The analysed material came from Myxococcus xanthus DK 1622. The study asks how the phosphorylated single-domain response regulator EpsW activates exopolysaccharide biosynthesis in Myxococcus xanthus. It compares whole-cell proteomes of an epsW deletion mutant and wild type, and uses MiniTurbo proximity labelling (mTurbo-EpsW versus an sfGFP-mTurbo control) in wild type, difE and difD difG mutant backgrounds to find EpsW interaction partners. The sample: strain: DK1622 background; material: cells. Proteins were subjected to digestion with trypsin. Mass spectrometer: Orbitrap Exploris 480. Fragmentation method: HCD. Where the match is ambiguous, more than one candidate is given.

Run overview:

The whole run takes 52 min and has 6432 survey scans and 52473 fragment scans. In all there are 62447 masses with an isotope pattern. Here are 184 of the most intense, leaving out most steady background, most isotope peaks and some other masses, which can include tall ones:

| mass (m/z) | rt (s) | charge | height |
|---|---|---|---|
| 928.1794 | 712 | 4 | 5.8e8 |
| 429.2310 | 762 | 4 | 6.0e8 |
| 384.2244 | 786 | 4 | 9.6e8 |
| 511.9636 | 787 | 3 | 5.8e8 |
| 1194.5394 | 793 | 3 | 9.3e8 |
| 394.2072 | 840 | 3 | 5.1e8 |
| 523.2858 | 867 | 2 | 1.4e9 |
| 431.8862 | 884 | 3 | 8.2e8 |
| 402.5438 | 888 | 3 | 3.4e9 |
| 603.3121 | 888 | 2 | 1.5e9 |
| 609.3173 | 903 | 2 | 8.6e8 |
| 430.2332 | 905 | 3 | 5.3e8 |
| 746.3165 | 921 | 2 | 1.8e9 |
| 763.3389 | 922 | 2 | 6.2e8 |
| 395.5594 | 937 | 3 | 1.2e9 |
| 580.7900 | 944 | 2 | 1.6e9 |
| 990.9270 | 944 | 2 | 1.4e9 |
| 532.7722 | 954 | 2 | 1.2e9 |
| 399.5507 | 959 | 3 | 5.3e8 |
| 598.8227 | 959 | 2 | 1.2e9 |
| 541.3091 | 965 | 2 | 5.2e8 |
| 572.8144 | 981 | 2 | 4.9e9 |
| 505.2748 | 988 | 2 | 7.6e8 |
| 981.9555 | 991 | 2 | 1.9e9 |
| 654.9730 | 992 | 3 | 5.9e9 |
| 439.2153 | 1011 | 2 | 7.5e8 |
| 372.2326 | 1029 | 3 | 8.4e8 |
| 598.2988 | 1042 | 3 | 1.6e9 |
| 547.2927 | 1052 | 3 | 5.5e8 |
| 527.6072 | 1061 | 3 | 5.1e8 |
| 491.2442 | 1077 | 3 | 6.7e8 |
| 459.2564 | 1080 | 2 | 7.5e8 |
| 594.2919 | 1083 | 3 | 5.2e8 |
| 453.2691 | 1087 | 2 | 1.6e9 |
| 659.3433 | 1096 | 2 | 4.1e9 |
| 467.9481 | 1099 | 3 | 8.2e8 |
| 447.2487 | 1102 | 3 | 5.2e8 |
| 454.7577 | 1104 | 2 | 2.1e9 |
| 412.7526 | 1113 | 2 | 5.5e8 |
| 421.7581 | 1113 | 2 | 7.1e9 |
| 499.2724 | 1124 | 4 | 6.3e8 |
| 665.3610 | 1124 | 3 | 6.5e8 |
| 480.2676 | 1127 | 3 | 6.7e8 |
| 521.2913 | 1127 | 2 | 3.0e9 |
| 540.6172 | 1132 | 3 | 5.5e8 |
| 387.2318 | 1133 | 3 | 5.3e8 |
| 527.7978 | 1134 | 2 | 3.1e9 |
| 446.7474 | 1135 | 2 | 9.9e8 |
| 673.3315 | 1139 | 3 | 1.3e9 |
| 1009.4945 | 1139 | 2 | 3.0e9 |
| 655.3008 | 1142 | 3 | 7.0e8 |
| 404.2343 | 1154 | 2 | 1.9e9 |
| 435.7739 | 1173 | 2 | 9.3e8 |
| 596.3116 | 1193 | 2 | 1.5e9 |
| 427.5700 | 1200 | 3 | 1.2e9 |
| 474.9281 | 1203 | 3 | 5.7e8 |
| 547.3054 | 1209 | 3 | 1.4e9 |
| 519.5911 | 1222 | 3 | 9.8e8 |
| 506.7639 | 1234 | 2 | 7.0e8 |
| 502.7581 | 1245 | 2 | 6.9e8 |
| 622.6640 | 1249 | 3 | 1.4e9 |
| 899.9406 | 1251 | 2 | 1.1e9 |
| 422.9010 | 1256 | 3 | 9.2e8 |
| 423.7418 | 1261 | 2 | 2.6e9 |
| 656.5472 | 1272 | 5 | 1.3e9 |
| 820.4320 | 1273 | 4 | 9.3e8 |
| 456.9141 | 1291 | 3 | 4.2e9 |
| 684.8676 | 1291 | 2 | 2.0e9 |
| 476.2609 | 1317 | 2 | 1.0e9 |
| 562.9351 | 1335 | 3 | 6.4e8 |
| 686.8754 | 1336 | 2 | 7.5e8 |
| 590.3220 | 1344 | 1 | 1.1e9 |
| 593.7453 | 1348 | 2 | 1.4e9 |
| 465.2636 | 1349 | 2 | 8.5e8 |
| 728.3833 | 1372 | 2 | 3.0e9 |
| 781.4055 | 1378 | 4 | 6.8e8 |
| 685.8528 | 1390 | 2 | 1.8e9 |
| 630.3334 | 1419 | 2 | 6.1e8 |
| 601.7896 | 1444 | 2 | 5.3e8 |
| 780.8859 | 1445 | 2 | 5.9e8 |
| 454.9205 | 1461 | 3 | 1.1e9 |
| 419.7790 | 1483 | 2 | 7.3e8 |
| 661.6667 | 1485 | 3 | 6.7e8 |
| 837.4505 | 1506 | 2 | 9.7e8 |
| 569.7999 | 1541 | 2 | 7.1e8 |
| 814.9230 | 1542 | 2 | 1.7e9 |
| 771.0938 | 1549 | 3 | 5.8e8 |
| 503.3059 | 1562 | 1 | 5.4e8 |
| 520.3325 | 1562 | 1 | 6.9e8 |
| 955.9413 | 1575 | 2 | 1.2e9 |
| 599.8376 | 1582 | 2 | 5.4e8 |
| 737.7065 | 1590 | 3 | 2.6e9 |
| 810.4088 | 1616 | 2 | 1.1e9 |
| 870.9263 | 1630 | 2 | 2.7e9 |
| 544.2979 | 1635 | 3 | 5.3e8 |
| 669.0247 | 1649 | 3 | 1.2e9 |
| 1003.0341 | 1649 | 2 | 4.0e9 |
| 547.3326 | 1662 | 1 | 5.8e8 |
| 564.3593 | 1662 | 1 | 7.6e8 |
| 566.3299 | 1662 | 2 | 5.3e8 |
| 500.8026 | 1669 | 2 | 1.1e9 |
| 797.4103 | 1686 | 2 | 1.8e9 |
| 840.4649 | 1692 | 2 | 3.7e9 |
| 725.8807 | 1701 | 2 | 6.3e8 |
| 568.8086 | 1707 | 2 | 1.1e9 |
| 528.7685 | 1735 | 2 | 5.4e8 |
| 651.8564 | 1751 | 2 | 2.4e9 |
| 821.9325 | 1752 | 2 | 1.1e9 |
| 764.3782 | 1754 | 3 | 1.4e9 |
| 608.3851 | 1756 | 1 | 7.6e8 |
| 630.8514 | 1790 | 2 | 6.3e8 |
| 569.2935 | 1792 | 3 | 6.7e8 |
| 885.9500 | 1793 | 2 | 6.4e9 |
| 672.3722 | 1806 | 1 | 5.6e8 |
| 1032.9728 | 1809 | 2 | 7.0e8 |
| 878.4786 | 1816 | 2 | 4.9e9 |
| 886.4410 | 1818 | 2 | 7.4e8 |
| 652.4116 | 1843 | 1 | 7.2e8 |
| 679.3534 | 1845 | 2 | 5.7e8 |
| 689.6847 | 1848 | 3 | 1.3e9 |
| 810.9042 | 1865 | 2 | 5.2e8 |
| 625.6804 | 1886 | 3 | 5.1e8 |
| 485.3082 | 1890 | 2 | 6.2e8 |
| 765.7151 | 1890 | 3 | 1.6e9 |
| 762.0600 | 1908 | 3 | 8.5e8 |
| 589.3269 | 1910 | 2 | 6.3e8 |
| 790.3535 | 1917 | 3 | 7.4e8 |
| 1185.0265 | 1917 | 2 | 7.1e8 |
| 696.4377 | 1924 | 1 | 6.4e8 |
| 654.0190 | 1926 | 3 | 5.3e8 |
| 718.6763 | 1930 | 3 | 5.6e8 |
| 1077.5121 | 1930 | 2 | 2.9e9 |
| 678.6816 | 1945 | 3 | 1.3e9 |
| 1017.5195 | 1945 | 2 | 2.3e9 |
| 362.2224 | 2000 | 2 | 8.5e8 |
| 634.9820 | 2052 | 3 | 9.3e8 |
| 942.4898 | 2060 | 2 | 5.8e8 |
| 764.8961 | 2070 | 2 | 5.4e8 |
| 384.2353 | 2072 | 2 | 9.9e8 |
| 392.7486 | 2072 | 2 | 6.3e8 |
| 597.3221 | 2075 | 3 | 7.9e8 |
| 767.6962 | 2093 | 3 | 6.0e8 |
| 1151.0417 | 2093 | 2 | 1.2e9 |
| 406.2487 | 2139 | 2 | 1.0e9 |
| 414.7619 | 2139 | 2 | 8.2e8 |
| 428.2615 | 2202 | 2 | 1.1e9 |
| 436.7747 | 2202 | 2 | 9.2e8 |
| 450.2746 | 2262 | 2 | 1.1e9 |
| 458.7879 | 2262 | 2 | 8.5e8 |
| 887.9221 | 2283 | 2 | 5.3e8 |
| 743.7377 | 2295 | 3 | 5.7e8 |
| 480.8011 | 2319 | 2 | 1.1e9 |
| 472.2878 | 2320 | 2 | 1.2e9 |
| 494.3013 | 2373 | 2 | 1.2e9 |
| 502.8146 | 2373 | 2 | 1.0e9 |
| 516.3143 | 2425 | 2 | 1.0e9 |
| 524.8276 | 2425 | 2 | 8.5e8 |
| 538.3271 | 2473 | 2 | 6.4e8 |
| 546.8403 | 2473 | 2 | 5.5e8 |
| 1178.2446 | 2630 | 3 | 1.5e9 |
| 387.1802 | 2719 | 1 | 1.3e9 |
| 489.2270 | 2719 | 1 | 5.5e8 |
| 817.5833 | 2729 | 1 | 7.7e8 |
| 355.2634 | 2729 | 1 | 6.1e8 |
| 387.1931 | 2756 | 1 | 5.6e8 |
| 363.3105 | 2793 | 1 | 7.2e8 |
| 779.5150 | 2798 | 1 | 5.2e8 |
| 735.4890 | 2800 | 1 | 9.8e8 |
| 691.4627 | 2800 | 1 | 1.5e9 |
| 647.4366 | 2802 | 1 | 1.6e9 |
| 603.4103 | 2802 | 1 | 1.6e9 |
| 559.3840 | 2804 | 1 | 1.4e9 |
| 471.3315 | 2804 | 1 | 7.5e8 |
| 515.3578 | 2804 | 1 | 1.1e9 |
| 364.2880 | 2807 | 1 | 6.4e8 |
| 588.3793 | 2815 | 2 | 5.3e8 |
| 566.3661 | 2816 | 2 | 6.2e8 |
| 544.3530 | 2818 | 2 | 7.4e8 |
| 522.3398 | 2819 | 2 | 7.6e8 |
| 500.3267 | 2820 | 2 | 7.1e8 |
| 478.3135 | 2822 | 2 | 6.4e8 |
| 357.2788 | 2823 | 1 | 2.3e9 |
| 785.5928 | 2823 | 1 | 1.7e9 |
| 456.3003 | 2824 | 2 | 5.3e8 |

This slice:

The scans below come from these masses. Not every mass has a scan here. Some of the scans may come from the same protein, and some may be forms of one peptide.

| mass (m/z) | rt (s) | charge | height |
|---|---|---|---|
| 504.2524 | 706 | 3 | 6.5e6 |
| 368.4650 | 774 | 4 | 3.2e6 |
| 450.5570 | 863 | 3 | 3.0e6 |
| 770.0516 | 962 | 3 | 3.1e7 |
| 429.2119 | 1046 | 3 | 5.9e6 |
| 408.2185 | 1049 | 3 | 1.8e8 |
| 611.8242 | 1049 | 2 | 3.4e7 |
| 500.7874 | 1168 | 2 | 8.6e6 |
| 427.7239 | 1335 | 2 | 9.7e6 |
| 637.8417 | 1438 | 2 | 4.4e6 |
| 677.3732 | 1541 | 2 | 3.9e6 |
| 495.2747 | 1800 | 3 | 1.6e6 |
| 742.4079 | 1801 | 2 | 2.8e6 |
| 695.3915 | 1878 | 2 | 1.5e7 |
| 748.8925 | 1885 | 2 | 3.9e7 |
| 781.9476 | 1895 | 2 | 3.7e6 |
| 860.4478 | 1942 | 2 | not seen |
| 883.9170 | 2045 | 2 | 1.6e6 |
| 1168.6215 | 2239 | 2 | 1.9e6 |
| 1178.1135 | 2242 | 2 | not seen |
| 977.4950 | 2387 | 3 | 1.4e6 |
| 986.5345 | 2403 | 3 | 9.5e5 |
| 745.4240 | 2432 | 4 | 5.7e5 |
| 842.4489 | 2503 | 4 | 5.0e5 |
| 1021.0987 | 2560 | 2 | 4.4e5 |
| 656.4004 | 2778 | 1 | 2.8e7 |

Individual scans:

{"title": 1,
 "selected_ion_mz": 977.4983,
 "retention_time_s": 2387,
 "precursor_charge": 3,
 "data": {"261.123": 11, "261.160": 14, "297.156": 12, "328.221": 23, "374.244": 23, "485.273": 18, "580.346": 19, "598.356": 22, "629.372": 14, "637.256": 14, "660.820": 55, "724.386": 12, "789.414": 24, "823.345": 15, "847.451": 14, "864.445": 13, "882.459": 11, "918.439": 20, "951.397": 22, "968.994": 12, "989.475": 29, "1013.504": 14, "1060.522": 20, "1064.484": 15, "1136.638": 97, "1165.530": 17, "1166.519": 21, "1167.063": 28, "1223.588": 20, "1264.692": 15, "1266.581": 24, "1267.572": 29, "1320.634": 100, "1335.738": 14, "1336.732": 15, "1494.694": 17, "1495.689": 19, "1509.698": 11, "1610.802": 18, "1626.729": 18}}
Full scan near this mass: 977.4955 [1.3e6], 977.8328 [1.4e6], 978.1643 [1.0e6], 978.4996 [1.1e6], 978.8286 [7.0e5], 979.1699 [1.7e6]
Fragment annotation:
| m/z | ion |
|---|---|
| 1320.634 | y12 |
| 660.820 | y12++ |
| 989.475 | y9 |
| 1167.063 | y22++ |
| 789.414 | y7 |
| 598.356 | b7 |
| 918.439 | y8 |
| 1060.522 | y10 |
| 1223.588 | y11 |
| 580.346 | b7-H2O |
| 485.273 | b6 |
| 629.372 | y6 |
| 297.156 | b4-H2O |
| 261.123 | PY internal |
Call: GGTVVALPSPSELLTGMPYAAEC(+57.02)GQVVAR
Probability correct: 0.90
From: Amidinotransferase family protein (MXAN_6903, Q1CX56)
Likely co-fragmented peptide: TLLMDLTTLQWSDEMR/2 at m/z 976.98, with b3 328.221, y5 637.256, y7 951.397, y8 1064.484, y9 1165.530, y10 1266.581, y12 1494.694

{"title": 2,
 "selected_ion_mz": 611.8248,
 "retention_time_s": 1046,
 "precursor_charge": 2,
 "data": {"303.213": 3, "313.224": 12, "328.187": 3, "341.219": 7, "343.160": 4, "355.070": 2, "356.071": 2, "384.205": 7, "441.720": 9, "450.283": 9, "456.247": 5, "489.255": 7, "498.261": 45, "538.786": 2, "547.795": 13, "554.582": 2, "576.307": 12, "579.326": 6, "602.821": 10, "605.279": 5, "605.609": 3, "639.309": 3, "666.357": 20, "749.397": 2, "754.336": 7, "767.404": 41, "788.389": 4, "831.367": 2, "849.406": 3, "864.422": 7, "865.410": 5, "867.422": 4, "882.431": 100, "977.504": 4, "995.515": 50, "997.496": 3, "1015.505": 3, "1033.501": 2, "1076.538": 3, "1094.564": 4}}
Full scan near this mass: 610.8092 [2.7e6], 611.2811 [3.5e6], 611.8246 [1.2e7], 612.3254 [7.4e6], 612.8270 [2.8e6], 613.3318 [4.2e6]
Fragment annotation:
| m/z | ion |
|---|---|
| 882.431 | y7 |
| 995.515 | y8 |
| 498.261 | y8++ |
| 767.404 | y6 |
| 666.357 | y5 |
| 547.795 | y9++ |
| 576.307 | y10++ |
| 313.224 | a4 |
| 602.821 | precursor-H2O++ |
| 450.283 | y3 |
| 441.720 | y7++ |
| 864.422 | y7-H2O |
| 341.219 | b4 |
| 384.205 | y6++ |
| 489.255 | y8-H2O++ |
| 579.326 | y4 |
| 456.247 | b5 |
| 865.410 | y7-NH3 |
| 977.504 | y8-H2O |
| 303.213 | y2 |
| 1076.538 | b10 |
| 328.187 | VID internal |
| 749.397 | y6-H2O |
| 538.786 | y9-H2O++ |
Call: AGVIDTSEFRK
Probability correct: 0.99
From: Elongation factor P (efp, Q1D0B7)

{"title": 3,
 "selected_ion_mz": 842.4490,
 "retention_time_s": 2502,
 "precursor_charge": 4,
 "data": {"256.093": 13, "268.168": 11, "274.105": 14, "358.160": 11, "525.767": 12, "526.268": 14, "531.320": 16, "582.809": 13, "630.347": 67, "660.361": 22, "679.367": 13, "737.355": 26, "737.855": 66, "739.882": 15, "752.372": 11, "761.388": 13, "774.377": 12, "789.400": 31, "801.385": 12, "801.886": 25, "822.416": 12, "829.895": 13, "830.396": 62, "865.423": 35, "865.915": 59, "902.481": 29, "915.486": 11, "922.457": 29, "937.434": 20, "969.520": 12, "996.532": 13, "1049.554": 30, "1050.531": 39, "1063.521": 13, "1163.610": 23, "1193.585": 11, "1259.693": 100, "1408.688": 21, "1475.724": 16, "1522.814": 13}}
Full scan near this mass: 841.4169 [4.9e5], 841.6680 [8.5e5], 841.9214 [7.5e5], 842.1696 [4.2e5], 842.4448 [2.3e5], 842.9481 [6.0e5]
Fragment annotation:
| m/z | ion |
|---|---|
| 1259.693 | y11 |
| 630.347 | y11++ |
| 865.423 | b18-NH3++ |
| 789.400 | y7 |
| 1049.554 | y9 |
| 902.481 | y8 |
| 660.361 | y6 |
| 531.320 | y5 |
| 274.105 | b3 |
| 256.093 | b3-H2O |
| 268.168 | PAV internal |
Call: GDTVSGALKPAVLETGYSVYVPLFIEEGDVLK
Probability correct: 0.60
From: Elongation factor P (efp, Q1D0B7), if the peptide is right
Likely co-fragmented peptide: APAPGAGASAADILDEILAGGAPANEWTDEDLKR/4 at m/z 841.42, with b11 822.416, b12 937.434, b13 1050.531, b14 1163.610

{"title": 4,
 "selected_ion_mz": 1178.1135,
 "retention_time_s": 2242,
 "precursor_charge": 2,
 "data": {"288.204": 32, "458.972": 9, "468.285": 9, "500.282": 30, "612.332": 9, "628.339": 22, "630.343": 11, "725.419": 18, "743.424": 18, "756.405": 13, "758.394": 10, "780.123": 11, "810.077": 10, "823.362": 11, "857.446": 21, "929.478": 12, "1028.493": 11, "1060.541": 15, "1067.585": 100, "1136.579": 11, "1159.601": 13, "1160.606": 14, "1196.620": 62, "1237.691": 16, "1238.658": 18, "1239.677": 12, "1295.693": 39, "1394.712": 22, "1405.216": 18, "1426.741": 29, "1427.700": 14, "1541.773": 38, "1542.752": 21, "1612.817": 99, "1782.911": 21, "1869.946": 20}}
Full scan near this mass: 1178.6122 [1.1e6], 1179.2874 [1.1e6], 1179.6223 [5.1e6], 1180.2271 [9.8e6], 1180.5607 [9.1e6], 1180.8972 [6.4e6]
Fragment annotation:
| m/z | ion |
|---|---|
| 1067.585 | y10 |
| 1612.817 | y15 |
| 1196.620 | y11 |
| 1295.693 | y12 |
| 1541.773 | y14 |
| 288.204 | y2 |
| 500.282 | y4 |
| 1426.741 | y13 |
| 628.339 | y6 |
| 1782.911 | y17 |
| 857.446 | y8 |
| 1869.946 | y18 |
| 725.419 | b8-H2O |
| 743.424 | b8 |
| 1060.541 | b11 |
| 1160.606 | b12 iso1 |
| 756.405 | y7 |
| 1159.601 | b12 |
| 929.478 | b10 |
| 630.343 | b7 |
| 612.332 | b7-H2O |
| 468.285 | b5-H2O |
Call: VALTTSGIADMVEPLTQGAPDLR
Probability correct: 0.99
From: Nonribosomal peptide synthetase (MXAN_4002, Q1D591)

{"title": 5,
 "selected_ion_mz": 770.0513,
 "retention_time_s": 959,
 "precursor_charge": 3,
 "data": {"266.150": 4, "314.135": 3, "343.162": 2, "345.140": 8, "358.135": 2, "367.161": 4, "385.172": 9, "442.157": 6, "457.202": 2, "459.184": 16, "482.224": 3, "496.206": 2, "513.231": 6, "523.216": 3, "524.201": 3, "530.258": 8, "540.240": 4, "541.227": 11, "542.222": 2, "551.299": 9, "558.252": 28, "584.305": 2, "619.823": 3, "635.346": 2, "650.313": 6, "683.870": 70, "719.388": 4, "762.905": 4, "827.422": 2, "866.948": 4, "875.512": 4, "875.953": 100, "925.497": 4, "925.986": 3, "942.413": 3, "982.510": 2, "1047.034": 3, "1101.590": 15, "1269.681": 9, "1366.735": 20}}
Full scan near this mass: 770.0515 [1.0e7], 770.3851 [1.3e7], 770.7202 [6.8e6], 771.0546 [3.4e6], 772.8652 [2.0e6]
Fragment annotation: nothing assigned
Call: none found

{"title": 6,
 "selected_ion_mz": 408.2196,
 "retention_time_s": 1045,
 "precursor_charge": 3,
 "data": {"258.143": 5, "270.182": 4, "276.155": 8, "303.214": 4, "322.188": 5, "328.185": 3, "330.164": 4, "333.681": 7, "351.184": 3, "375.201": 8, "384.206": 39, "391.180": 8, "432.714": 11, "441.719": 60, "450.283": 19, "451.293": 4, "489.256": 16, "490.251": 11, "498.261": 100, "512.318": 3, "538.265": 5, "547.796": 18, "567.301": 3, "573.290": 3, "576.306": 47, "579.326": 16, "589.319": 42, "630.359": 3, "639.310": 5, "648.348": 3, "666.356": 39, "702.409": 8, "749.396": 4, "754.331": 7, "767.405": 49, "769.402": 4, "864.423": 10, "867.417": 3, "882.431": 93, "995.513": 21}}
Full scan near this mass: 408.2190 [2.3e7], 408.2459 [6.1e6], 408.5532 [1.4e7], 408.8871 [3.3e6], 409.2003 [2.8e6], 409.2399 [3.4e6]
The same neutral mass as scan 2, at another charge and at about the same time. Shared peaks include that scan's y6, y6++, y7, y7++, y8, y8++, y9++ and y10++.
Fragment annotation:
| m/z | ion |
|---|---|
| 498.261 | y8++ |
| 882.431 | y7 |
| 441.719 | y7++ |
| 767.405 | y6 |
| 576.306 | y10++ |
| 666.356 | y5 |
| 384.206 | y6++ |
| 995.513 | y8 |
| 450.283 | y3 |
| 547.796 | y9++ |
| 579.326 | y4 |
| 489.256 | y8-H2O++ |
| 432.714 | y7-H2O++ |
| 864.423 | y7-H2O |
| 375.201 | y6-H2O++ |
| 333.681 | y5++ |
| 330.164 | IDT internal |
| 270.182 | GVI internal |
| 303.214 | y2 |
| 749.396 | y6-H2O |
| 567.301 | y10-H2O++ |
| 648.348 | y5-H2O |
| 328.185 | VID internal |
Call: AGVIDTSEFRK
Probability correct: 0.99
From: Elongation factor P (efp, Q1D0B7)

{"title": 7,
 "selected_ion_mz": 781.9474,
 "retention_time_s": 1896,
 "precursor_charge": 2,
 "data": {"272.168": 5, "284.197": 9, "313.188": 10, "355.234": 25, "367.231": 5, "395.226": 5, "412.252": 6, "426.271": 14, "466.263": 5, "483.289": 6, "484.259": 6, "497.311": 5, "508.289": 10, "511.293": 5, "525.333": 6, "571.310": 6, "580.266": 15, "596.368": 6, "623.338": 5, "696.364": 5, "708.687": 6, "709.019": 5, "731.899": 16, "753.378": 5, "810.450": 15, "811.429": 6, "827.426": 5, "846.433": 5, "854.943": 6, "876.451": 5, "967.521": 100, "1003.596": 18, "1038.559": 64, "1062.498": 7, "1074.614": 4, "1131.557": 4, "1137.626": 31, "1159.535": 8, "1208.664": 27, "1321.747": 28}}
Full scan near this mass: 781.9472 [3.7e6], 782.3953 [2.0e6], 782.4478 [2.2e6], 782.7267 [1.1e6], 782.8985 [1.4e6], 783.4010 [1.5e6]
Fragment annotation:
| m/z | ion |
|---|---|
| 967.521 | y9 |
| 1038.559 | y10 |
| 1137.626 | y11 |
| 1321.747 | y13 |
| 1208.664 | y12 |
| 355.234 | b3 |
| 426.271 | b4 |
| 313.188 | QLA internal |
| 284.197 | LAV internal |
| 412.252 | QLAV internal |
| 484.259 | y9++ |
| 1074.614 | b11-NH3 |
Call: LQLAVAPALDVEAPR
Probability correct: 0.99
From: PilZ domain-containing protein (MXAN_0063, Q1DG77)

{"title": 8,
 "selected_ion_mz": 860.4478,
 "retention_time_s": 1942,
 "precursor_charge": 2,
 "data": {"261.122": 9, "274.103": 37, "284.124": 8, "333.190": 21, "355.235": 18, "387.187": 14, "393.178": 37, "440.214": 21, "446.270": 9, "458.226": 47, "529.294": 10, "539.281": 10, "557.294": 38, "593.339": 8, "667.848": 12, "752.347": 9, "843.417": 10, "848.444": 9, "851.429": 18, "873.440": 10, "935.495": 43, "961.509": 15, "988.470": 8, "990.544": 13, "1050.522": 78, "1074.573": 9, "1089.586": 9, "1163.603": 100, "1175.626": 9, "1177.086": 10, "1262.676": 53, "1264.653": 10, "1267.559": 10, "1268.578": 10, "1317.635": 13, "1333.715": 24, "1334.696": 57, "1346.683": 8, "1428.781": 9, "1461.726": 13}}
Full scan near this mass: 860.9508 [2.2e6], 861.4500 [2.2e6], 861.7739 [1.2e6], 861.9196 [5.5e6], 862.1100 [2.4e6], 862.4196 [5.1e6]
Fragment annotation:
| m/z | ion |
|---|---|
| 1163.603 | y11 |
| 1050.522 | y10 |
| 1262.676 | y12 |
| 458.226 | b5 |
| 935.495 | y9 |
| 557.294 | b6 |
| 274.103 | b3 |
| 1333.715 | y13 |
| 440.214 | b5-H2O |
| 333.190 | y3 |
| 387.187 | b4 |
| 529.294 | a6 |
| 539.281 | b6-H2O |
| 446.270 | y4 |
| 1428.781 | y14-H2O |
| 593.339 | y5 |
Call: TGDLAVIDGGEVFITGR
Probability correct: 0.99
From: Nonribosomal peptide synthetase (MXAN_4002, Q1D591)

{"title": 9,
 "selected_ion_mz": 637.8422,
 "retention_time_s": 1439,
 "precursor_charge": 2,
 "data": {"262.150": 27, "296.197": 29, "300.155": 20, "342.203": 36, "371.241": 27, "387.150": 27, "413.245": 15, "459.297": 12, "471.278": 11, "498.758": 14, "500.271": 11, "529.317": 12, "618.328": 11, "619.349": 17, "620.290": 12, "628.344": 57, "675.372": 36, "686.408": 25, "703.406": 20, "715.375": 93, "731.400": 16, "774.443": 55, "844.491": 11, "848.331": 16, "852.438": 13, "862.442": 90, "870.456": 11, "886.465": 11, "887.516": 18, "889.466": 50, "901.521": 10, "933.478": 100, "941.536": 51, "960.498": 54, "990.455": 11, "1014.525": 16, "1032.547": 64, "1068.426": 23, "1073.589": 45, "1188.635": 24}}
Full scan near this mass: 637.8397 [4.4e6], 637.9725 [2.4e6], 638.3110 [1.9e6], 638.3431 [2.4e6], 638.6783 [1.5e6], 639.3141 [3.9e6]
Fragment annotation:
| m/z | ion |
|---|---|
| 933.478 | y9 |
| 715.375 | y7 |
| 862.442 | y8 |
| 1032.547 | y10 |
| 628.344 | y6 |
| 342.203 | b3 |
| 371.241 | y3 |
| 300.155 | EVA internal |
| 413.245 | b4 |
Call: LEVAFSGAEPVR
Probability correct: 0.99
From: Nonribosomal peptide synthetase (MXAN_4002, Q1D591)
Likely co-fragmented peptide: VTLADVSEAGLAK/2 at m/z 637.35, with y5 459.297, b5 500.271, y7 675.372, y9 889.466, y10 960.498, y11 1073.589

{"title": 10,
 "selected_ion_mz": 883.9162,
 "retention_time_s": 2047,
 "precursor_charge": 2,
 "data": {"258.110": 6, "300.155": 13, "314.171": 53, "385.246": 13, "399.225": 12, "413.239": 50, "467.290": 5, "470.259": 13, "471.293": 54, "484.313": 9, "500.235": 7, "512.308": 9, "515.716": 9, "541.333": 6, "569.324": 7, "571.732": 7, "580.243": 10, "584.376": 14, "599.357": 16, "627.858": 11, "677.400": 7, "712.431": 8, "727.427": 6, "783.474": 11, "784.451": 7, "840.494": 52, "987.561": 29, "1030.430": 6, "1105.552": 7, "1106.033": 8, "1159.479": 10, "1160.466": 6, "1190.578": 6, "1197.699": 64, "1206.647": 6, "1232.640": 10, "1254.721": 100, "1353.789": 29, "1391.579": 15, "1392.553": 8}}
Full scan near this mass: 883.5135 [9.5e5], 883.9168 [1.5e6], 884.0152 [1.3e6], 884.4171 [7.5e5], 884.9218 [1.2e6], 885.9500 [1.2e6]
Fragment annotation: nothing assigned
Call: no confident match

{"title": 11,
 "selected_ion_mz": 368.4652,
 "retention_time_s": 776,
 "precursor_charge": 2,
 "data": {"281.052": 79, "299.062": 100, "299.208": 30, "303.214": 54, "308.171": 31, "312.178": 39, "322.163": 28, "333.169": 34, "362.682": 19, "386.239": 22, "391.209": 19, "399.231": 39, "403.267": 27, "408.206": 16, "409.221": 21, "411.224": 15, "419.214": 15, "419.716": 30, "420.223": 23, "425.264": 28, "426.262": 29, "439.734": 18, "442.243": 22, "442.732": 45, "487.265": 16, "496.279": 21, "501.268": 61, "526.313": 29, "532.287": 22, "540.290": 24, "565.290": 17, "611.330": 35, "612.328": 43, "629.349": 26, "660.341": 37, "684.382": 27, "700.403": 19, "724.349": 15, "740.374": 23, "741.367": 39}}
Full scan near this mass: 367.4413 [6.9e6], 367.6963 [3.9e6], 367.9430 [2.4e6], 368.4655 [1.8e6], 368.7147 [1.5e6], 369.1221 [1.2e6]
Fragment annotation: nothing assigned
Call: none found
A peptide near this m/z would explain some peaks: KGLSQDPEADLHR/4 at m/z 367.19, with b3 299.208, y2 312.178, b4 386.239, y3 425.264, y4 540.290, y5 611.330

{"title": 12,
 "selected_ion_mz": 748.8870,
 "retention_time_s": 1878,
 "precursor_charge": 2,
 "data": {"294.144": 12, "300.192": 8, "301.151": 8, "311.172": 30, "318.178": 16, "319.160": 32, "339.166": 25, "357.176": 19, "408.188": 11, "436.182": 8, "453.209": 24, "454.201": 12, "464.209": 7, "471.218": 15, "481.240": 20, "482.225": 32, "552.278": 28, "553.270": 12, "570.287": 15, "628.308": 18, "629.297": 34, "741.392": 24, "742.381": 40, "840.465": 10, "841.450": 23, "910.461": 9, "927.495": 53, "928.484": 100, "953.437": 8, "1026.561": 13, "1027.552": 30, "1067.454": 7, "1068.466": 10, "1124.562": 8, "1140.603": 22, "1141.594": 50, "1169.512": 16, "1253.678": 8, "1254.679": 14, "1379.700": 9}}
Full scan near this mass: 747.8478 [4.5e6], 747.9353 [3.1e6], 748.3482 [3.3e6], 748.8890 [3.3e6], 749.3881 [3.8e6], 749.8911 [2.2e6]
Fragment annotation:
| m/z | ion |
|---|---|
| 927.495 | y8 |
| 552.278 | b5-H2O |
| 339.166 | b3-H2O |
| 741.392 | y6 |
| 453.209 | b4-H2O |
| 1140.603 | y10 |
| 481.240 | y4 |
| 357.176 | b3 |
| 628.308 | y5 |
| 318.178 | y3 |
| 471.218 | b4 |
| 570.287 | b5 |
| 1026.561 | y9 |
| 840.465 | y7 |
| 910.461 | y8-NH3 |
| 300.192 | SVL internal |
| 301.151 | y3-NH3 |
| 1253.678 | y11 |
| 464.209 | y4-NH3 |
Call: ENINVSVLFYNGK
Probability correct: 0.90
From: Elongation factor P (efp, Q1D0B7)

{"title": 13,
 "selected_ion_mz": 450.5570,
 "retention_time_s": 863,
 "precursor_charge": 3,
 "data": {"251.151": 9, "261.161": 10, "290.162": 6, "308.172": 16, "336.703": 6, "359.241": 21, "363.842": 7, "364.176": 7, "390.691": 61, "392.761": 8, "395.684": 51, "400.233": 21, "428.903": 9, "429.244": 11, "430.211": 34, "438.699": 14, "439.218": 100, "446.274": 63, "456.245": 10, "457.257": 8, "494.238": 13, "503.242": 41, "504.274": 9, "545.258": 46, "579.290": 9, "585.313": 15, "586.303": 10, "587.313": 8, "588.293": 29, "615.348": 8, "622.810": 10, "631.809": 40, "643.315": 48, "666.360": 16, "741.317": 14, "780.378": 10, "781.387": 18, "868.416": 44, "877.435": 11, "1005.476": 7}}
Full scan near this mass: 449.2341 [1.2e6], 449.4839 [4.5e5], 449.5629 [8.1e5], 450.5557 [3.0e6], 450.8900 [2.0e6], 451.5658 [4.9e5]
Fragment annotation:
| m/z | ion |
|---|---|
| 439.218 | y9++ |
| 390.691 | y8++ |
| 643.315 | y7 |
| 545.258 | y11++ |
| 430.211 | y9-H2O++ |
| 400.233 | y4 |
| 877.435 | y9 |
| 780.378 | y8 |
| 261.161 | b2 |
| 586.303 | y6 |
| 364.176 | y11+++ iso1 |
| 363.842 | y11+++ |
Call: FIPDPHGGEPGAR
Probability correct: 0.99
From: Nonribosomal peptide synthetase (MXAN_4002, Q1D591)

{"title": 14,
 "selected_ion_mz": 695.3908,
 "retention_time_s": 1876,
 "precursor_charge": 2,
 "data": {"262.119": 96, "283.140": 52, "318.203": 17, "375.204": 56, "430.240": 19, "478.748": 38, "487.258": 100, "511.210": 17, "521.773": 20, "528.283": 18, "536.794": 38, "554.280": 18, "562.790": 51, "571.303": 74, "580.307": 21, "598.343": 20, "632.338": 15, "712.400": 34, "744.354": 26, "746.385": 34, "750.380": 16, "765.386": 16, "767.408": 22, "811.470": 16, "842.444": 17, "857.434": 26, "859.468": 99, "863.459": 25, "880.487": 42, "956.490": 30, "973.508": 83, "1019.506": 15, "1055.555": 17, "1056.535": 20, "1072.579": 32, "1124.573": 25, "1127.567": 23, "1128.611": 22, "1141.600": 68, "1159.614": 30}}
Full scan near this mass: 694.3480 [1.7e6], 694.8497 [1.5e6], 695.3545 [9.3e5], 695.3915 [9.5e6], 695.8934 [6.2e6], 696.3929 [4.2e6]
Fragment annotation:
| m/z | ion |
|---|---|
| 487.258 | b8++ |
| 859.468 | b7 |
| 262.119 | b2 |
| 973.508 | b8 |
| 571.303 | b10-H2O++ |
| 1141.600 | b10-H2O |
| 375.204 | b3 |
| 536.794 | b9++ |
| 478.748 | b8-NH3++ |
| 746.385 | b6 |
| 1072.579 | b9 |
| 956.490 | b8-NH3 |
| 1159.614 | b10 |
| 580.307 | b10++ |
| 430.240 | b7++ |
| 528.283 | b9-NH3++ |
| 318.203 | y3 |
| 1055.555 | b9-NH3 |
| 842.444 | b7-NH3 |
| 632.338 | b5 |
Call: NFLKENINVSVL
Probability correct: 0.99
From: Elongation factor P (efp, Q1D0B7)

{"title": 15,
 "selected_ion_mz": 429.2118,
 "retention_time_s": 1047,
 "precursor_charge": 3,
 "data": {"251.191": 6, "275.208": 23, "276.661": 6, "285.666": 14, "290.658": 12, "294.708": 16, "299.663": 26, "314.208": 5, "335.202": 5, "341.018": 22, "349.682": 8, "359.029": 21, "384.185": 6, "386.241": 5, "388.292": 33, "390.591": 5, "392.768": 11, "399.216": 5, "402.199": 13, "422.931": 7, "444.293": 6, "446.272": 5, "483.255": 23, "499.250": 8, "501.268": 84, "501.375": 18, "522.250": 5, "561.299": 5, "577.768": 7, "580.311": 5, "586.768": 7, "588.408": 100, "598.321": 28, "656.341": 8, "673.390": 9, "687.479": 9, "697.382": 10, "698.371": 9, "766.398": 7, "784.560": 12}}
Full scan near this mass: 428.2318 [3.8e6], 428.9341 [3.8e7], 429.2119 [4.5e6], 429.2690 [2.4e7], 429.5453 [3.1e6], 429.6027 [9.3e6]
Fragment annotation:
| m/z | ion |
|---|---|
| 349.682 | y6++ |
| 577.768 | y10-H2O++ |
| 586.768 | y10++ |
| 561.299 | y5 |
| 522.250 | y9++ |
| 399.216 | y7++ |
| 446.272 | y4 |
Call: IEMDVHDGTLR
Probability correct: 0.90
From: Lipoprotein (MXAN_0022, Q1DGB8)
Likely co-fragmented peptide: DGTKVPVSILKK/3 at m/z 428.93, with y2 275.208, y3 388.292, b4 402.199, b5 501.268, y4 501.375, y5 588.408, b6 598.321, y6 687.479

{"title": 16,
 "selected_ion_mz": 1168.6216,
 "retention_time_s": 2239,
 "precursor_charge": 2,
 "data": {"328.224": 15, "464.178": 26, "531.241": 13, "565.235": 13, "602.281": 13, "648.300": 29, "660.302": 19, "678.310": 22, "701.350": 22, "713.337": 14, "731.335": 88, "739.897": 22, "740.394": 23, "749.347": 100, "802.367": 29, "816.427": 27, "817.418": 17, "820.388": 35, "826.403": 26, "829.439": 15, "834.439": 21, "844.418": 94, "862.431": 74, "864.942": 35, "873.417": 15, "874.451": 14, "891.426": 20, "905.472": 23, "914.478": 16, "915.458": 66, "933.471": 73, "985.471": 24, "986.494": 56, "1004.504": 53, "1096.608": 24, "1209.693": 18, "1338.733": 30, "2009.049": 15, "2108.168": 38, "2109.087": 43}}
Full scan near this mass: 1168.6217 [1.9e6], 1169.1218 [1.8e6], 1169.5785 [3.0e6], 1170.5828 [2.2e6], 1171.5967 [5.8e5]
Fragment annotation:
| m/z | ion |
|---|---|
| 864.942 | b18-H2O++ |
| 1338.733 | b14 |
| 1096.608 | b12 |
| 740.394 | b16-NH3++ |
| 701.350 | b8 |
| 739.897 | b16-H2O++ |
| 1209.693 | b13 |
| 914.478 | b19-H2O++ |
| 328.224 | y3 |
| 829.439 | b9 |
| 2009.049 | b20 |
Call: GDTVSGALKPAVLETGYSVYVPL
Probability correct: 0.90
From: Elongation factor P (efp, Q1D0B7)

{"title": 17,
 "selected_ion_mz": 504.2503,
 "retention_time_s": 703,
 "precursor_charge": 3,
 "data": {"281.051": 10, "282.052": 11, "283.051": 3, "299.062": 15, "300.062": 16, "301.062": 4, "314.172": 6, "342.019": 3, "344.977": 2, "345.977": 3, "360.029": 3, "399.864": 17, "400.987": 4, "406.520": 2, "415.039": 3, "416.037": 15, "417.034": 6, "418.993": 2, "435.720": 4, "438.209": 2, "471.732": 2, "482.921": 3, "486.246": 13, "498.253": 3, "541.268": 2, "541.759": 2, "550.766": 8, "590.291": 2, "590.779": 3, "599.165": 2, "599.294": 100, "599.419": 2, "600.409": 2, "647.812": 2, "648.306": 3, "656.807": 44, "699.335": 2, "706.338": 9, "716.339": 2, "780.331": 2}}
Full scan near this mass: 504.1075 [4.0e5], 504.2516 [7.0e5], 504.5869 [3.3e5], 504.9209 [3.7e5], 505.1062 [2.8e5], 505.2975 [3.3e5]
Fragment annotation:
| m/z | ion |
|---|---|
| 599.294 | y11++ |
| 656.807 | y12++ |
| 399.864 | y11+++ |
| 486.246 | y9++ |
| 706.338 | y13++ |
| 550.766 | y10++ |
| 314.172 | b3 |
| 435.720 | y8++ |
| 498.253 | precursor-H2O+++ |
| 590.779 | y11-NH3++ |
| 438.209 | y12+++ |
| 590.291 | y11-H2O++ |
| 541.759 | y10-H2O++ |
Call: VVDPETGRPC(+57.02)APGR
Probability correct: 0.90
From: Nonribosomal peptide synthetase (MXAN_4002, Q1D591)

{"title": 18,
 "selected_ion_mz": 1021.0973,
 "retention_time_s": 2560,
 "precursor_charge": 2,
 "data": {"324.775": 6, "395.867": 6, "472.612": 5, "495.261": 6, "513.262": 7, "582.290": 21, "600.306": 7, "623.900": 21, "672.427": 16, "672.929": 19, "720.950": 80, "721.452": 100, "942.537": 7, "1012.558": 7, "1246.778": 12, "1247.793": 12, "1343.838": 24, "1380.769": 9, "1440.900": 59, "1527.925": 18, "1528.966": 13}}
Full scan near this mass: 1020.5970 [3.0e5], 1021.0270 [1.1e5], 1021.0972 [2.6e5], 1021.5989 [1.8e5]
Fragment annotation:
| m/z | ion |
|---|---|
| 721.452 | y14++ iso1 |
| 720.950 | y14++ |
| 1440.900 | y14 |
| 1343.838 | y13 |
| 623.900 | y12++ |
| 582.290 | b7-H2O |
| 1527.925 | y15 |
| 672.427 | y6 |
| 1247.793 | y12 iso1 |
| 1246.778 | y12 |
| 513.262 | b6 |
| 600.306 | b7 |
| 495.261 | b6-H2O |
Call: GTPSGLSPPPPVAPILLSLAR at M+1
Probability correct: 0.90
From: Nonribosomal peptide synthetase (MXAN_4002, Q1D591)

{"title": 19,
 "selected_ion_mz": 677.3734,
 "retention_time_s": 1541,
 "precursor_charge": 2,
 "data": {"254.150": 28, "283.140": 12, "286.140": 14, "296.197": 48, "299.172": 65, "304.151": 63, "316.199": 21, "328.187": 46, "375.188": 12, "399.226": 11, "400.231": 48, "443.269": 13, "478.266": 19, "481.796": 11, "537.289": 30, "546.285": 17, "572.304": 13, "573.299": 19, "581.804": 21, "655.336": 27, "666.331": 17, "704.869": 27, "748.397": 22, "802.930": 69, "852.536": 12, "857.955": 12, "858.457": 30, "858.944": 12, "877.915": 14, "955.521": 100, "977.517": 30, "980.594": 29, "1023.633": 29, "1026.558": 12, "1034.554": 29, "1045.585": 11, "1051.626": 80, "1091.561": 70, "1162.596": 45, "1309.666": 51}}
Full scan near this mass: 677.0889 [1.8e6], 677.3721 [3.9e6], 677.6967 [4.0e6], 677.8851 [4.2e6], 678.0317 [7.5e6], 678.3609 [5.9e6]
Fragment annotation:
| m/z | ion |
|---|---|
| 955.521 | y9 |
| 296.197 | VVP internal |
| 328.187 | b3 |
| 655.336 | y6-NH3 |
| 573.299 | y5 |
| 478.266 | y9++ |
| 1026.558 | y10 |
| 399.226 | b4 |
Call: DVLAPSVVPDSVR
Probability correct: 0.90
From: Amidinotransferase family protein (MXAN_6903, Q1CX56)
Likely co-fragmented peptide: ANLQPVVFAGGPTLEHPQR/3 at m/z 677.70, with b3 299.172, y3 400.231, y4 537.289, y5 666.331, y8 977.517, y10 1091.561, y11 1162.596, y12 1309.666

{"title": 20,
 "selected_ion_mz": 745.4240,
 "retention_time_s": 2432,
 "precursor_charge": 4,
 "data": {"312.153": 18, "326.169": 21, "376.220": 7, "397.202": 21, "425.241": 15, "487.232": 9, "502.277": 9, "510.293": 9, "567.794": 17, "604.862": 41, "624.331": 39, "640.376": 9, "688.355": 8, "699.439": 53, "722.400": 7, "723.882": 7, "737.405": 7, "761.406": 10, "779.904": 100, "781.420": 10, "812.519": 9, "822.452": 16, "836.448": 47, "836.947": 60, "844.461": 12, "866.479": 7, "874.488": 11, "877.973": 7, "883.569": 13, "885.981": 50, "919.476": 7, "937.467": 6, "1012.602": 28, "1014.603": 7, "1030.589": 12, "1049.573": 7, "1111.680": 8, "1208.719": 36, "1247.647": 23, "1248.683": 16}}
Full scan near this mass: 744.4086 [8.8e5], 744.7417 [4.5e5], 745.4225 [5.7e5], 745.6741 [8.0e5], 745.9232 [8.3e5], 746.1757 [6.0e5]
Fragment annotation:
| m/z | ion |
|---|---|
| 779.904 | b13++ |
| 836.947 | b14++ iso1 |
| 699.439 | y7 |
| 885.981 | b15++ |
| 836.448 | b14++ |
| 604.862 | y12++ |
| 624.331 | b10++ |
| 1208.719 | y12 |
| 1012.602 | y10 |
| 1247.647 | b10 |
| 326.169 | PVE internal |
| 312.153 | PVD internal |
| 567.794 | b9++ |
| 425.241 | IPVD internal |
| 883.569 | y9 |
| 510.293 | PVEAL internal |
| 812.519 | y8 |
| 640.376 | b5 |
| 502.277 | b8++ |
| 1111.680 | y11 |
| 722.400 | b12++ |
| 376.220 | y4 |
| 866.479 | b7 |
Call: LREQLPEHMIPVDIVPVEALPLLATGK
Probability correct: 0.99
From: Nonribosomal peptide synthetase (MXAN_4002, Q1D591)

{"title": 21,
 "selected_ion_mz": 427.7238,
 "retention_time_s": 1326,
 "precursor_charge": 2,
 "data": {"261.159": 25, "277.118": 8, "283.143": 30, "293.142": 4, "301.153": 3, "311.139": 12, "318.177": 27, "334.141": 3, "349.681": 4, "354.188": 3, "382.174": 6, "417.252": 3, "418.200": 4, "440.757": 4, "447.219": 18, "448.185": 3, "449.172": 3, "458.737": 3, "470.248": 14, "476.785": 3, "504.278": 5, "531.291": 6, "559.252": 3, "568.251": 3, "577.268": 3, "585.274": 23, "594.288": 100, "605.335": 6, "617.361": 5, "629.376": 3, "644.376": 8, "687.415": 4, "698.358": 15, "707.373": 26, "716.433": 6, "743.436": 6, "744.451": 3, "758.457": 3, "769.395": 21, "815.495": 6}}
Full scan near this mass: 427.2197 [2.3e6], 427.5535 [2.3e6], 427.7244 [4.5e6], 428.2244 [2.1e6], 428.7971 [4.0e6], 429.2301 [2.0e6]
Fragment annotation: nothing assigned
Call: none found

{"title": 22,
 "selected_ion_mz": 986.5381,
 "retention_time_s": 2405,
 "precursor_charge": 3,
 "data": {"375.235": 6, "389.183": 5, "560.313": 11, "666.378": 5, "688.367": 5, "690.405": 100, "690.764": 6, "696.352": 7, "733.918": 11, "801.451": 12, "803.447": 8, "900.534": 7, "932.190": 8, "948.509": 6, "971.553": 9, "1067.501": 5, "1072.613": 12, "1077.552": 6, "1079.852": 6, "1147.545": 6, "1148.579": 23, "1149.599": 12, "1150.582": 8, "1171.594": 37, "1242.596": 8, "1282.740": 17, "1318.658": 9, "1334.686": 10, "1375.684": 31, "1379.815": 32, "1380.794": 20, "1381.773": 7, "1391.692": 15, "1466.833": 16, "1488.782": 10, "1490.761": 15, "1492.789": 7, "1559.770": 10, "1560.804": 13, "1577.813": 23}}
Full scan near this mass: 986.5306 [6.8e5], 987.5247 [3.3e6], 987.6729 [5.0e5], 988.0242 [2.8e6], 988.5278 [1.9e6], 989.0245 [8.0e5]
Fragment annotation:
| m/z | ion |
|---|---|
| 690.405 | y13++ |
| 1379.815 | y13 |
| 1577.813 | b15 |
| 1148.579 | b11 |
| 1282.740 | y12 |
| 1466.833 | y14 |
| 1490.761 | b14 |
| 1391.692 | b13 |
| 801.451 | y7 |
| 1072.613 | y10 |
| 560.313 | y5 |
| 733.918 | y14++ |
| 1334.686 | b12 |
| 1559.770 | b15-H2O |
| 971.553 | y9 |
| 803.447 | y16-NH3++ |
| 696.352 | b13++ |
| 900.534 | y8 |
| 1077.552 | b10 |
| 948.509 | b9 |
| 375.235 | y3 |
| 688.367 | y6 |
Call: ALEVLHAVDEAWGVSPPITAVLQGQSLR at M+1
Probability correct: 0.99
From: Nonribosomal peptide synthetase (MXAN_4002, Q1D591)

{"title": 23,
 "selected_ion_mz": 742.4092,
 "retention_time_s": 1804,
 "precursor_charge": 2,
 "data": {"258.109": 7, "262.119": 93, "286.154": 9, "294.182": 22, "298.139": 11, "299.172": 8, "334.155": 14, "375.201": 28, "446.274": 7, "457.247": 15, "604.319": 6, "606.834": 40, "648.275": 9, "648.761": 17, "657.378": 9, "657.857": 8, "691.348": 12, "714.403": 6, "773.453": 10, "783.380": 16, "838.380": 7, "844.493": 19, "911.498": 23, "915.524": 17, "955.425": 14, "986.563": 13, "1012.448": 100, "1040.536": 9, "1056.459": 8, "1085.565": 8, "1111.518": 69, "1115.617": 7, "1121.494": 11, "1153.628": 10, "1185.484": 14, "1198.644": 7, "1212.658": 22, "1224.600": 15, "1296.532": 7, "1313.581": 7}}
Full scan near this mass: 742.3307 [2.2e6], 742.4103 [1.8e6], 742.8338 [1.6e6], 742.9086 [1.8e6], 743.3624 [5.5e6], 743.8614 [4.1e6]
Fragment annotation:
| m/z | ion |
|---|---|
| 606.834 | y12++ |
| 1212.658 | y12 |
| 844.493 | y8 |
| 915.524 | y9 |
| 986.563 | y10 |
| 773.453 | y7 |
| 1115.617 | y11 |
| 446.274 | y4 |
Call: VATPEAAAEVVASIR
Probability correct: 0.99
From: Nonribosomal peptide synthetase (MXAN_4002, Q1D591)
Likely co-fragmented peptide: FNIVGGDGQFFER/2 at m/z 743.36, with b2 262.119, b3 375.201, y6 783.380, y8 955.425, y9 1012.448, y10 1111.518, y11 1224.600

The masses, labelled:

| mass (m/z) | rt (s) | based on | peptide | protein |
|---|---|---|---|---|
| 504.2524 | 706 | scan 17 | VVDPETGRPC(+57.02)APGR | Nonribosomal peptide synthetase (Q1D591) |
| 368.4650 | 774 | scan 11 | unknown | - |
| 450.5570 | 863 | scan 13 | FIPDPHGGEPGAR | Nonribosomal peptide synthetase (Q1D591) |
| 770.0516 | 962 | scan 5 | unknown | - |
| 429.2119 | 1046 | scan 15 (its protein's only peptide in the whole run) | IEMDVHDGTLR | Lipoprotein (Q1DGB8) (rests on one peptide) |
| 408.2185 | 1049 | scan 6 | AGVIDTSEFRK | efp |
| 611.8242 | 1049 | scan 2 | AGVIDTSEFRK | efp |
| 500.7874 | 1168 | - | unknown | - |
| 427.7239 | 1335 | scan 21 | unknown | - |
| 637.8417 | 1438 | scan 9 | LEVAFSGAEPVR | Nonribosomal peptide synthetase (Q1D591) |
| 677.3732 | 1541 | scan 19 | DVLAPSVVPDSVR | Amidinotransferase family protein (Q1CX56) |
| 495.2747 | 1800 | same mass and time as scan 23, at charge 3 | VATPEAAAEVVASIR | Nonribosomal peptide synthetase (Q1D591) |
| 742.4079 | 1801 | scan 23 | VATPEAAAEVVASIR | Nonribosomal peptide synthetase (Q1D591) |
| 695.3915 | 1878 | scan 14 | NFLKENINVSVL | efp |
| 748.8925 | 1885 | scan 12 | ENINVSVLFYNGK | efp |
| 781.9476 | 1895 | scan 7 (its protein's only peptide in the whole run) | LQLAVAPALDVEAPR | PilZ domain-containing protein (Q1DG77) (rests on one peptide) |
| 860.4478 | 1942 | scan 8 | TGDLAVIDGGEVFITGR | Nonribosomal peptide synthetase (Q1D591) |
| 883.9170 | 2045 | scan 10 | unknown | - |
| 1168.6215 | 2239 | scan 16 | GDTVSGALKPAVLETGYSVYVPL | efp |
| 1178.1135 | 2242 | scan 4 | VALTTSGIADMVEPLTQGAPDLR | Nonribosomal peptide synthetase (Q1D591) |
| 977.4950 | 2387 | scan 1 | GGTVVALPSPSELLTGMPYAAEC(+57.02)GQVVAR | Amidinotransferase family protein (Q1CX56) |
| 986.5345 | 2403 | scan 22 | ALEVLHAVDEAWGVSPPITAVLQGQSLR at M+1 | Nonribosomal peptide synthetase (Q1D591) |
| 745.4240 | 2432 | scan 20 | LREQLPEHMIPVDIVPVEALPLLATGK | Nonribosomal peptide synthetase (Q1D591) |
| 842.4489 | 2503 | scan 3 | GDTVSGALKPAVLETGYSVYVPLFIEEGDVLK (uncertain) | efp, if the peptide is right |
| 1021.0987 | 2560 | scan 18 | GTPSGLSPPPPVAPILLSLAR at M+1 | Nonribosomal peptide synthetase (Q1D591) |
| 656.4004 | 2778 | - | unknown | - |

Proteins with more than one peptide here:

- Scans 1 and 19: 2 peptides of Amidinotransferase family protein (MXAN_6903, Q1CX56). These scans cover residues 49-77 and 227-239 of its 298 residues.
- Scans 2, 6, 12, 14 and 16: 4 peptides of Elongation factor P (efp, Q1D0B7). These scans cover residues 2-12, 106-122 and 145-167 of its 192 residues. Scan 3 may belong here too.
- Scans 4, 8, 9, 13, 17, 18, 20, 22 and 23: 9 peptides of Nonribosomal peptide synthetase (MXAN_4002, Q1D591). These scans cover residues 128-150, 300-311, 395-408, 449-465, 521-535, 642-669, 852-872, 1526-1538 and 1625-1651 of its 1777 residues.